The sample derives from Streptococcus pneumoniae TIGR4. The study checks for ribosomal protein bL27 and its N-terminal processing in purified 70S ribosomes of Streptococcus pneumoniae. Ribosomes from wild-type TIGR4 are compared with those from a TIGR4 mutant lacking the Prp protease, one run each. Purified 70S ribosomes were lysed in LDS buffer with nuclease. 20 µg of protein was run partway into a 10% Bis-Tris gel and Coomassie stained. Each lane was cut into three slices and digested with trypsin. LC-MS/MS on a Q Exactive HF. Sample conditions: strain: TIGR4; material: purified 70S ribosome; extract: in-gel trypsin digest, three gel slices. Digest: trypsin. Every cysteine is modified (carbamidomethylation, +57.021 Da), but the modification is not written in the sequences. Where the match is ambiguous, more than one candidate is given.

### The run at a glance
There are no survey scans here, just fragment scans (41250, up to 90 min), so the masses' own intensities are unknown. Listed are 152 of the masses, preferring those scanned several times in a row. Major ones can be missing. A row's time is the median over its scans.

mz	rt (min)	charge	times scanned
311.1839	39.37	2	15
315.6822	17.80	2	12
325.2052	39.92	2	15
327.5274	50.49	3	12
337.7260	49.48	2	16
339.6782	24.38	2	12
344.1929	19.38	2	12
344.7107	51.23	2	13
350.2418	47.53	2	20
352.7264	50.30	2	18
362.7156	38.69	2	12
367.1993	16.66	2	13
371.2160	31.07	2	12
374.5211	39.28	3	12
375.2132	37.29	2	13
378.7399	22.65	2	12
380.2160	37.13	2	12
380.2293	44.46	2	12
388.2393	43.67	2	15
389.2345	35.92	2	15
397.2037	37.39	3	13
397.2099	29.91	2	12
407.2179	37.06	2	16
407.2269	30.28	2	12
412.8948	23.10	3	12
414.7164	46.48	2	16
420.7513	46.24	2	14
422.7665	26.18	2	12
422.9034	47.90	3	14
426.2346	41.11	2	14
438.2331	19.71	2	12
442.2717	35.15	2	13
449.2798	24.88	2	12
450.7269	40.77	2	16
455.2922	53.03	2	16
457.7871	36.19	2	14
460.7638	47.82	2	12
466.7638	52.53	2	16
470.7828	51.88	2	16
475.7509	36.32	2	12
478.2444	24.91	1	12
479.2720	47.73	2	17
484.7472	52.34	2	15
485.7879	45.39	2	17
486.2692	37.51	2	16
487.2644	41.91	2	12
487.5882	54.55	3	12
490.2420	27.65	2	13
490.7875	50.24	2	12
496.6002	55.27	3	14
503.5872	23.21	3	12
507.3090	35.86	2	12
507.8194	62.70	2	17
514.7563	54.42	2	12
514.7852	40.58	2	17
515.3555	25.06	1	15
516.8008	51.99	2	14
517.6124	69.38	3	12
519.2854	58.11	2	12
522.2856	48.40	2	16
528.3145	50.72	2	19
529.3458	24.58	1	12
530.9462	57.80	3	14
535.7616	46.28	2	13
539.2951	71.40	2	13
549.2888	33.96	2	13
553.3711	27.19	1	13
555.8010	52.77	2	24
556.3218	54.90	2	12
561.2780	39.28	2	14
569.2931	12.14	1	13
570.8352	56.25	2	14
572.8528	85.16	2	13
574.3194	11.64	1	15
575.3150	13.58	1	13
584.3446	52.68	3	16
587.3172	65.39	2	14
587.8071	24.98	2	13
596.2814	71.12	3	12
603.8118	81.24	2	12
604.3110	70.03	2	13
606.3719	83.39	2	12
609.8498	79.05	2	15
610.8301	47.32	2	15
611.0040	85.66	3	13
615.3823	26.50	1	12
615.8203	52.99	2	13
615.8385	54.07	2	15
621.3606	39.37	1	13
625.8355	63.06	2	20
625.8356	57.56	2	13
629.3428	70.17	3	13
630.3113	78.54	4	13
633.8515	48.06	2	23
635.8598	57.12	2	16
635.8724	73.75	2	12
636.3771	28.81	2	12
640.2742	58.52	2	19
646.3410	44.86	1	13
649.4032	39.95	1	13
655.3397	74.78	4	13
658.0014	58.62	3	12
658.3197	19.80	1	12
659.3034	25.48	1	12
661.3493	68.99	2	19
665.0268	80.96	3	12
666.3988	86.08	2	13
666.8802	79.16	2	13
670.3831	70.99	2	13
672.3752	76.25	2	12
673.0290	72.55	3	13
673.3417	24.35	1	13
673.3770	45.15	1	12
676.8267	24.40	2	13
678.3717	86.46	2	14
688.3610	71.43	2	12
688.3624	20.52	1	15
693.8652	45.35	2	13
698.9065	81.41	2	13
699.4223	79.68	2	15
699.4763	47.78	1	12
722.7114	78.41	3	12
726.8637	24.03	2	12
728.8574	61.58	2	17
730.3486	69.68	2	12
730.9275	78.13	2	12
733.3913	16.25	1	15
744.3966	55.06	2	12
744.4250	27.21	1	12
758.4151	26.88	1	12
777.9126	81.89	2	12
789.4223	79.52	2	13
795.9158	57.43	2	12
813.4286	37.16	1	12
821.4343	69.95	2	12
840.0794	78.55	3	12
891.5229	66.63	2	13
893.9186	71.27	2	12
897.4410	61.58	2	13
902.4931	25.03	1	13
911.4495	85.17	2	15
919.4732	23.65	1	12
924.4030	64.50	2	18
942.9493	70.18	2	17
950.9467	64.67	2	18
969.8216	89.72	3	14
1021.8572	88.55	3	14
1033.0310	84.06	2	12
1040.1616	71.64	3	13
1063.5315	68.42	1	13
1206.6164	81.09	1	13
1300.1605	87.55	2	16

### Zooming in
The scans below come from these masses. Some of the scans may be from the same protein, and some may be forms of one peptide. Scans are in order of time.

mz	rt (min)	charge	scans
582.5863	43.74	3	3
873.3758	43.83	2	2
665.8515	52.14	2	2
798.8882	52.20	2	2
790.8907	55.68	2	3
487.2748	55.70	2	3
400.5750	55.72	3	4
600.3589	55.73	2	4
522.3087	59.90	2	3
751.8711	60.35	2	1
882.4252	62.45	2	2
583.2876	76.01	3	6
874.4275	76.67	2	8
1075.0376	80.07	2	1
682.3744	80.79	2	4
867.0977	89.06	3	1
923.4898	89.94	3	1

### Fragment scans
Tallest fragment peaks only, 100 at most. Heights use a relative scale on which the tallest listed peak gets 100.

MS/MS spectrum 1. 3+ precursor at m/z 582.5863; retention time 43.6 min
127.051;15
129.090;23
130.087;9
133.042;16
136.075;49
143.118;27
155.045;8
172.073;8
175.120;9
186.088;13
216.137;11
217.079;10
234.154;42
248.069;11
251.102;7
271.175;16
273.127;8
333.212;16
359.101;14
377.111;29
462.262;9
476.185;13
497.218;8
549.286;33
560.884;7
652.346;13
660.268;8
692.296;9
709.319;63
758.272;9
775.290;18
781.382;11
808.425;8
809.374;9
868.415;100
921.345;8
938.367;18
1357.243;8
Candidates, best first:
- GNTSHYDYVCSEVSK - 0.99
Explained peaks: 709.319 y6, 136.075 Y immonium, 549.286 y5, 377.111 CSE internal, 775.290 b7, 938.367 b8, 333.212 y3, 133.042 C(cam) immonium, 359.101 CSE-H2O internal, 248.069 CS internal, 216.137 y2-H2O, 130.087 y1-NH3, 692.296 y6-NH3, 462.262 y4, 758.272 b7-NH3, 155.045 b2-NH3, 921.345 b8-NH3, 660.268 b6, 172.073 b2, 497.218 b5

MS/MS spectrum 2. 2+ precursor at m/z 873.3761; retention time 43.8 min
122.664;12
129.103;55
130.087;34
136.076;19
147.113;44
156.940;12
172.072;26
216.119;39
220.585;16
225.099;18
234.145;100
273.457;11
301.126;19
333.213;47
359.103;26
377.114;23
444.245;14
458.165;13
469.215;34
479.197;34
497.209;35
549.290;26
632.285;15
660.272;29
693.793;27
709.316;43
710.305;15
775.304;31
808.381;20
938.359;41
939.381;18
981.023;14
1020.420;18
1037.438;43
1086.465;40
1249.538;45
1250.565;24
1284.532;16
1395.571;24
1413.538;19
Same neutral mass as scan 1, at another charge and at about the same time. The peaks in common include that scan's b2, b5, b6, b7, b8, y3, y5 and y6.
Candidates, best first:
- GNTSHYDYVCSEVSK - 0.99
Explained peaks: 234.145 y2, 129.103 y1-H2O, 333.213 y3, 1249.538 y10, 147.113 y1, 1037.438 b9, 709.316 y6, 938.359 b8, 1086.465 y9, 497.209 b5, 130.087 y1-NH3, 469.215 a5, 479.197 b5-H2O, 775.304 b7, 660.272 b6, 693.793 y11^2, 359.103 CSE-H2O internal, 172.072 b2, 549.290 y5, 377.114 CSE internal, 808.381 y7, 136.076 Y immonium, 1413.538 b12, 225.099 SH internal, 1020.420 b9-NH3, 444.245 y4-H2O

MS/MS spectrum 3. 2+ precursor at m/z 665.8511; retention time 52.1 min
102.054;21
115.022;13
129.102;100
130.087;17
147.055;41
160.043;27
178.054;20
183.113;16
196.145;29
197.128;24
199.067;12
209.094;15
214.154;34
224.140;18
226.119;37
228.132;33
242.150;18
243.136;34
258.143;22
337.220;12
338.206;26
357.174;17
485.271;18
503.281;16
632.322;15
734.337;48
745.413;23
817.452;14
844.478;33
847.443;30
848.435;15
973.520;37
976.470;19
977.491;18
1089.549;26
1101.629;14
Candidates, best first:
- QLLEISQETNR - 0.90
Explained peaks: 734.337 y6, 214.154 a2, 847.443 y7, 1089.549 y9, 338.206 b3-NH3, 102.054 E immonium, 976.470 y8, 224.140 b2-H2O, 242.150 b2, 337.220 b3-H2O
Probable co-eluting peptide: INKEVIENLEK, 2+, precursor 664.87. Ions: 228.132 b2, 485.271 b4, 503.281 y4, 632.322 y5, 745.413 y6, 844.478 y7, 973.520 y8

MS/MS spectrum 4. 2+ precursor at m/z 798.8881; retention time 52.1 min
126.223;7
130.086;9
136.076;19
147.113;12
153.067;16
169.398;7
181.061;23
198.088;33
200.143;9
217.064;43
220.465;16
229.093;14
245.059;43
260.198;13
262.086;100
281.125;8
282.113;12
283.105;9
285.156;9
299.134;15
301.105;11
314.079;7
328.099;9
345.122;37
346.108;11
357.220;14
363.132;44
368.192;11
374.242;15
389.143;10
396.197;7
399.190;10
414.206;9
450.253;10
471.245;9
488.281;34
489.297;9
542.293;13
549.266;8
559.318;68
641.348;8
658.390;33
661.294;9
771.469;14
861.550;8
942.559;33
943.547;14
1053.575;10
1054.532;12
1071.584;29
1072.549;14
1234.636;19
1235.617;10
Candidates, best first:
- M[+15.9949]NTYEGNLVANNIK - 0.99
Explained peaks: 262.086 b2, 559.318 y5, 363.132 b3, 245.059 b2-NH3, 345.122 b3-H2O, 488.281 y4, 198.088 b2-CH4SO, 658.390 y6, 1071.584 y10, 136.076 Y immonium, 1234.636 y11, 374.242 y3, 299.134 b3-CH4SO, 229.093 NN internal, 357.220 y3-NH3, 771.469 y7, 542.293 y5-NH3, 260.198 y2, 147.113 y1, 1054.532 y10-NH3, 346.108 b3-NH3, 1053.575 y10-H2O, 130.086 y1-NH3, 285.156 GNL internal

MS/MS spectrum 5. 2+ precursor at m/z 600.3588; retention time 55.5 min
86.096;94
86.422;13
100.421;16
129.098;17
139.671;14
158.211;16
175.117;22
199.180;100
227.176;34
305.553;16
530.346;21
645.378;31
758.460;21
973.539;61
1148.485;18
Candidates, best first:
- LLSGALDNLKR - 0.99
Explained peaks: 199.180 a2, 86.096 L/I immonium, 973.539 y9, 227.176 b2, 645.378 y5, 175.117 y1, 530.346 y4, 758.460 y6

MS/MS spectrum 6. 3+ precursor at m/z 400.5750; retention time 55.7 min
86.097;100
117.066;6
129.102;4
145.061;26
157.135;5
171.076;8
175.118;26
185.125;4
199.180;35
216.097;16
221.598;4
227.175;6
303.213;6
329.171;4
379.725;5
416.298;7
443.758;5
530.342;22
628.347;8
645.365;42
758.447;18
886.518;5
The same neutral mass as scan 5, in a different charge state and at about the same time. Recurring here: that scan's b2, y1, y4, y5 and y6.
Candidates, best first:
- LLSGALDNLKR - 0.99
Explained peaks: 86.097 L/I immonium, 645.365 y5, 199.180 a2, 145.061 SG internal, 175.118 y1, 530.342 y4, 758.447 y6, 216.097 SGA internal, 628.347 y5-NH3, 416.298 y3, 227.175 b2, 117.066 SG-CO internal, 303.213 y2, 379.725 y6^2, 443.758 y8^2, 886.518 y8

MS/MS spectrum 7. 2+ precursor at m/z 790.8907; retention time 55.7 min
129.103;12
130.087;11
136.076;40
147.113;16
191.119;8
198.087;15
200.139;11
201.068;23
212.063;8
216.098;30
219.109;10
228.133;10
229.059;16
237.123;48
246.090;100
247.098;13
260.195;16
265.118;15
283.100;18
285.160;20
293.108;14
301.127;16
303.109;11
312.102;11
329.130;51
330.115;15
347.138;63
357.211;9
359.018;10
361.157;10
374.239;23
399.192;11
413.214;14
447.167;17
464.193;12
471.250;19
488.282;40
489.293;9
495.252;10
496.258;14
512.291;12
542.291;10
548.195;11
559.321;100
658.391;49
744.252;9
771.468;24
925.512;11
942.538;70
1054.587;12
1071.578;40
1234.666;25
Compared with scan 4, this peptide measures about 15.99 Da lighter. The peaks in common include scan 4's y1, y2, y3, y4, y5, y6, y7 and y10. Shifted by that mass: that scan's b2 to 246.090, b3 to 347.138.
Candidates, best first:
- MNTYEGNLVANNIK - 0.99
Explained peaks: 246.090 b2, 559.321 y5, 942.538 y9, 347.138 b3, 329.130 b3-H2O, 658.391 y6, 237.123 TY-CO internal, 136.076 Y immonium, 488.282 y4, 1071.578 y10, 216.098 NT internal, 771.468 y7, 374.239 y3, 471.250 y4-NH3, 260.195 y2, 147.113 y1, 330.115 b3-NH3, 198.087 NT-H2O internal, 265.118 TY internal, 413.214 ANNI internal, 129.103 y1-H2O, 130.087 y1-NH3, 925.512 y9-NH3, 200.139 NL-CO internal, 228.133 NL internal, 542.291 y5-NH3, 357.211 y3-NH3

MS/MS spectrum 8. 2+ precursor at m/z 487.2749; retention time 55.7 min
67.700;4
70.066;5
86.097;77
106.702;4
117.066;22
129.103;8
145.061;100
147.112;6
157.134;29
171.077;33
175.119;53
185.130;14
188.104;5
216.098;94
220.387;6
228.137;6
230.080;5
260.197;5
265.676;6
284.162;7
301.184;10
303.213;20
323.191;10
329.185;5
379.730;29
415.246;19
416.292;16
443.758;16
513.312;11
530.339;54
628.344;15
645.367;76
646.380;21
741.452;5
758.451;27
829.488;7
Against scan 5, the neutral mass is about 226.17 Da lighter. Recurring here: scan 5's y1, y4, y5 and y6.
Candidates, best first:
- SGALDNLKR - 0.99
Explained peaks: 145.061 b2, 216.098 b3, 86.097 L/I immonium, 645.367 y5, 530.339 y4, 175.119 y1, 157.134 AL-CO internal, 379.730 y6^2, 758.451 y6, 117.066 a2, 303.213 y2, 415.246 y7^2, 416.292 y3, 443.758 y8^2, 628.344 y5-NH3, 185.130 AL internal, 513.312 y4-NH3, 301.184 a4, 323.191 y5^2, 829.488 y7, 265.676 y4^2, 188.104 a3, 329.185 b4

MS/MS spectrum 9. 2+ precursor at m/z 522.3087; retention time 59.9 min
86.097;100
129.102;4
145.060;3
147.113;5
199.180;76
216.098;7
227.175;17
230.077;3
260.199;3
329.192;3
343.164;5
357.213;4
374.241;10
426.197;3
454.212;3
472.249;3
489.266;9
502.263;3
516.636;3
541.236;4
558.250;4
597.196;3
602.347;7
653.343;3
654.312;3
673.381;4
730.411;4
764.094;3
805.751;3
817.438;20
Compared with scan 5, the neutral mass is about 156.10 Da lighter. Recurring here: that scan's b2. Moved by the same mass: scan 5's y4 to 374.241 (y3 here), y5 to 489.266 (y4 here), y6 to 602.347 (y5 here), y9 to 817.438 (y8 here).
Candidates, best first:
- LLSGALDNLK - 0.99
Explained peaks: 86.097 L/I immonium, 199.180 a2, 817.438 y8, 227.175 b2, 374.241 y3, 489.266 y4, 602.347 y5, 216.098 SGA internal, 147.113 y1, 343.164 LDN internal, 673.381 y6, 730.411 y7, 357.213 y3-NH3, 129.102 y1-H2O, 260.199 y2, 230.077 DN internal, 472.249 y4-NH3, 145.060 SG internal

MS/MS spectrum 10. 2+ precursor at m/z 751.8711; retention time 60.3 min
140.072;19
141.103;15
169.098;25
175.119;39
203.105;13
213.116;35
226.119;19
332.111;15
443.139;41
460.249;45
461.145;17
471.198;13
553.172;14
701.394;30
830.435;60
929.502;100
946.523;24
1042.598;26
Candidates, best first:
- ETDDIVEQIGVER - 0.99
Explained peaks: 929.502 y8, 830.435 y7, 460.249 y4, 443.139 b4-H2O, 175.119 y1, 701.394 y6, 1042.598 y9, 461.145 b4, 332.111 TDD internal, 203.105 a2

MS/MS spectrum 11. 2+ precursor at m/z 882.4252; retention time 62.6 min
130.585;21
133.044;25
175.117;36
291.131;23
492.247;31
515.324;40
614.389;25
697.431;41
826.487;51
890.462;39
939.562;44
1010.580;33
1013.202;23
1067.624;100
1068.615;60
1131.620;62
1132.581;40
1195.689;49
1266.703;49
Candidates, best first:
- GSECAQGAIEM[+15.9949]VNLIR - 0.90
Explained peaks: 1131.620 y10, 1266.703 y12-CH4SO, 697.431 y6-CH4SO, 515.324 y4, 890.462 y7, 175.117 y1, 614.389 y5

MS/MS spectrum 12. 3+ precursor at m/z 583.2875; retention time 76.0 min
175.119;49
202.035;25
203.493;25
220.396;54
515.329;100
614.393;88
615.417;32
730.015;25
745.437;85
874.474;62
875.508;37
Against scan 11, the neutral mass is about 16.00 Da lighter. Shared peaks include scan 11's y1, y4 and y5. Moved by the same mass: that scan's y7 to 874.474.
Candidates, best first:
- GSECAQGAIEMVNLIR - 0.90
Explained peaks: 515.329 y4, 614.393 y5, 745.437 y6, 874.474 y7, 175.119 y1

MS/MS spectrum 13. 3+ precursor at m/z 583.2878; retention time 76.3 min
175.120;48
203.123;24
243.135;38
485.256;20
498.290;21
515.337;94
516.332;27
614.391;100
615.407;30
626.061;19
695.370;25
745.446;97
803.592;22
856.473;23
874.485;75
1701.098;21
The same precursor as scan 12 and at about the same time. The peaks in common include scan 12's y1, y4, y5, y6 and y7.
Candidates, best first:
- GSECAQGAIEMVNLIR - 0.90
Explained peaks: 614.391 y5, 745.446 y6, 515.337 y4, 874.485 y7, 175.120 y1, 243.135 IE internal, 856.473 y7-H2O

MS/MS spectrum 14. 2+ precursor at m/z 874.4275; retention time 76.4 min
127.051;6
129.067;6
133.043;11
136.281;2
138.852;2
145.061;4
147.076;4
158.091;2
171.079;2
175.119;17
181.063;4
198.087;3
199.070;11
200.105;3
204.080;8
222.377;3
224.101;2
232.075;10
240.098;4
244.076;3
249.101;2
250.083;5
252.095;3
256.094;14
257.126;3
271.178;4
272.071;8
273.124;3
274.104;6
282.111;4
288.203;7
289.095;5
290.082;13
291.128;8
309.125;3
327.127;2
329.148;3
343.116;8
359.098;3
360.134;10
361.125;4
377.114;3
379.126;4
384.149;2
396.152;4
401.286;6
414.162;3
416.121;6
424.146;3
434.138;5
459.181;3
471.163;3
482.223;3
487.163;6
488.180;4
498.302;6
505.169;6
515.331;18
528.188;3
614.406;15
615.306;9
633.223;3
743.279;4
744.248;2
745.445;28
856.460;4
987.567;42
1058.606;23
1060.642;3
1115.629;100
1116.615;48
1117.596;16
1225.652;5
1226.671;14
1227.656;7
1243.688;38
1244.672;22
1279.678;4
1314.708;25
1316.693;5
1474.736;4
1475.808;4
The same neutral mass as scan 12, in a different charge state and at about the same time. Shared peaks include scan 12's y1, y4, y5 and y6.
Candidates, best first:
- GSECAQGAIEMVNLIR - 0.99
Explained peaks: 1115.629 y10, 987.567 y8, 1243.688 y11, 745.445 y6, 1314.708 y12, 1058.606 y9, 515.331 y4, 175.119 y1, 614.406 y5, 256.094 b3-H2O, 1226.671 y11-NH3, 290.082 EC internal, 133.043 C(cam) immonium, 360.134 CAQ internal, 232.075 CA internal, 204.080 CA-CO internal, 272.071 EC-H2O internal, 288.203 y2, 498.302 y4-NH3, 401.286 y3, 416.121 b4-H2O, 487.163 b5-H2O, 274.104 b3, 127.051 b2-H2O, 129.067 GA internal, 505.169 b5, 434.138 b4, 1225.652 y11-H2O, 271.178 y2-NH3, 856.460 y7-H2O, 1474.736 y13, 743.279 b8-H2O, 145.061 b2, 633.223 b6, 257.126 AQG internal, 377.114 SEC internal, 200.105 AQ internal, 744.248 b8-NH3, 158.091 y1-NH3

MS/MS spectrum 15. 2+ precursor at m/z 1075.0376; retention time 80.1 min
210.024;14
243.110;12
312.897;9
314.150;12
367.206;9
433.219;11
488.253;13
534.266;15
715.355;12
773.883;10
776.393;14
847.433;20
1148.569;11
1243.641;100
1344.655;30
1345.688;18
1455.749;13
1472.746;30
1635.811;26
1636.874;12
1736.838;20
Candidates, best first:
- VGANATYQTPWLAELTGNSR - 0.90
Explained peaks: 1243.641 y11, 1472.746 y13, 1635.811 y14, 847.433 y8, 1736.838 y15, 534.266 y5, 776.393 y7, 1455.749 y13-NH3, 243.110 GAN internal, 433.219 y4

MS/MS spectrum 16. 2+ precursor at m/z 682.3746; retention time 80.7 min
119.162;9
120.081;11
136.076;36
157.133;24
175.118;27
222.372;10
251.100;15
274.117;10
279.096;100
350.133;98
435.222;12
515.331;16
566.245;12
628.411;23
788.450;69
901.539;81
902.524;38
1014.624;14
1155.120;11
Candidates, best first:
- YDAIICLGAVIR - 0.99
Explained peaks: 279.096 b2, 350.133 b3, 901.539 y8, 788.450 y7, 136.076 Y immonium, 175.118 y1, 628.411 y6, 515.331 y5, 251.100 a2, 1014.624 y9

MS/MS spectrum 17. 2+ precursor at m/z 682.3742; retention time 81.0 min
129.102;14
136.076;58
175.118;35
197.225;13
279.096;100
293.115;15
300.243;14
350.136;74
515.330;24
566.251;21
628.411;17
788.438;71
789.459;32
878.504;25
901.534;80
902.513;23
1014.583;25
Same precursor as scan 16 and at about the same time. The peaks in common include scan 16's b2, b3, y1, y5, y6, y7 and y8.
Candidates, best first:
- YDAIICLGAVIR - 0.99
Explained peaks: 279.096 b2, 901.534 y8, 350.136 b3, 788.438 y7, 136.076 Y immonium, 175.118 y1, 515.330 y5, 628.411 y6

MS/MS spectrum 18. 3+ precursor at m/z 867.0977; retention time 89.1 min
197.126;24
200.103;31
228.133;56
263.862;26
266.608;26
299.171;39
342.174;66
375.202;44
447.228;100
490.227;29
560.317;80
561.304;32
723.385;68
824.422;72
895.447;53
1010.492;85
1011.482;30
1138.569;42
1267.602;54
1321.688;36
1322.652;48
Candidates, best first:
- INNLFFENAGLVEQDATYLSNAR - 0.90
Explained peaks: 447.228 y4, 1010.492 y9, 560.317 y5, 824.422 y7, 723.385 y6, 342.174 b3, 228.133 b2, 1267.602 y11, 895.447 y8, 375.202 NLF internal, 1138.569 y10

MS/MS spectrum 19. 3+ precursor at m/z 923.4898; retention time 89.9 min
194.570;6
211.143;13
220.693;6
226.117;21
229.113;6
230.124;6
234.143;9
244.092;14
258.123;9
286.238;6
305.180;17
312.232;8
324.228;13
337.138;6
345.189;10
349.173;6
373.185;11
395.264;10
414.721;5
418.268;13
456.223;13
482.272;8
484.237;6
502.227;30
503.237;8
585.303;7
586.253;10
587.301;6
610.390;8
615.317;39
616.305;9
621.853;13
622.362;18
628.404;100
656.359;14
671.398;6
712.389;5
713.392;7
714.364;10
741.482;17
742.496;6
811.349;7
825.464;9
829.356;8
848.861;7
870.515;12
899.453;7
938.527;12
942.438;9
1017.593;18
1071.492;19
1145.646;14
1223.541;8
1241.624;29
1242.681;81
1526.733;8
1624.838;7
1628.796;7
Candidates, best first:
- ENVNEKDIEVAWVPGAFEIPLIASK - 0.99
Explained peaks: 628.404 y6, 1242.681 y12, 502.227 PGAFE internal, 1241.624 b11, 226.117 PGA internal, 1071.492 b9, 1017.593 y9, 741.482 y7, 305.180 y3, 244.092 b2, 1145.646 y11, 324.228 IPL internal, 418.268 y4, 211.143 IP internal, 621.853 y12^2, 870.515 y8, 373.185 PGAF internal, 395.264 PLIA internal, 586.253 b5, 258.123 AW internal, 234.143 y2, 942.438 b8, 1526.733 b13, 610.390 y6-H2O, 829.356 b7, 811.349 b7-H2O, 671.398 y13^2

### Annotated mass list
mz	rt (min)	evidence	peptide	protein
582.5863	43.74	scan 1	GNTSHYDYVCSEVSK	ribH
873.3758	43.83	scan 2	GNTSHYDYVCSEVSK	ribH
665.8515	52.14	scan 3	QLLEISQETNR	mnmE
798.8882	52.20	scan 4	M[+15.9949]NTYEGNLVANNIK	ribH
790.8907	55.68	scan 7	MNTYEGNLVANNIK	ribH
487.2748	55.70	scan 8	SGALDNLKR	ribH
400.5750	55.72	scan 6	LLSGALDNLKR	ribH
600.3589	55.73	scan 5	LLSGALDNLKR	ribH
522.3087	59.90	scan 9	LLSGALDNLK	ribH
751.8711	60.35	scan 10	ETDDIVEQIGVER	mnmE
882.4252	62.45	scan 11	GSECAQGAIEM[+15.9949]VNLIR	ribH
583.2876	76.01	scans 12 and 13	GSECAQGAIEMVNLIR	ribH
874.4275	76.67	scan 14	GSECAQGAIEMVNLIR	ribH
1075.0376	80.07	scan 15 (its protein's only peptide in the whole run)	VGANATYQTPWLAELTGNSR	Sugar ABC transporter, permease protein (A0A0H2UPL3) (rests on one peptide)
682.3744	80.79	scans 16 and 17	YDAIICLGAVIR	ribH
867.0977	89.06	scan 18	INNLFFENAGLVEQDATYLSNAR	mnmE
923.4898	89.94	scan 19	ENVNEKDIEVAWVPGAFEIPLIASK	ribH

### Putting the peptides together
- Scans 1, 2, 4, 5, 6, 7, 8, 9, 11, 12, 13, 14, 16, 17 and 19: 8 peptides of 6,7-dimethyl-8-ribityllumazine synthase (ribH, P66040). These scans cover residues 1-14, 30-65, 72-98 and 136-151 of its 155 residues.
- Scans 3, 10 and 18: 3 peptides of tRNA modification GTPase MnmE (mnmE, Q97R24). These scans cover residues 283-295, 322-332 and 372-394 of its 457 residues.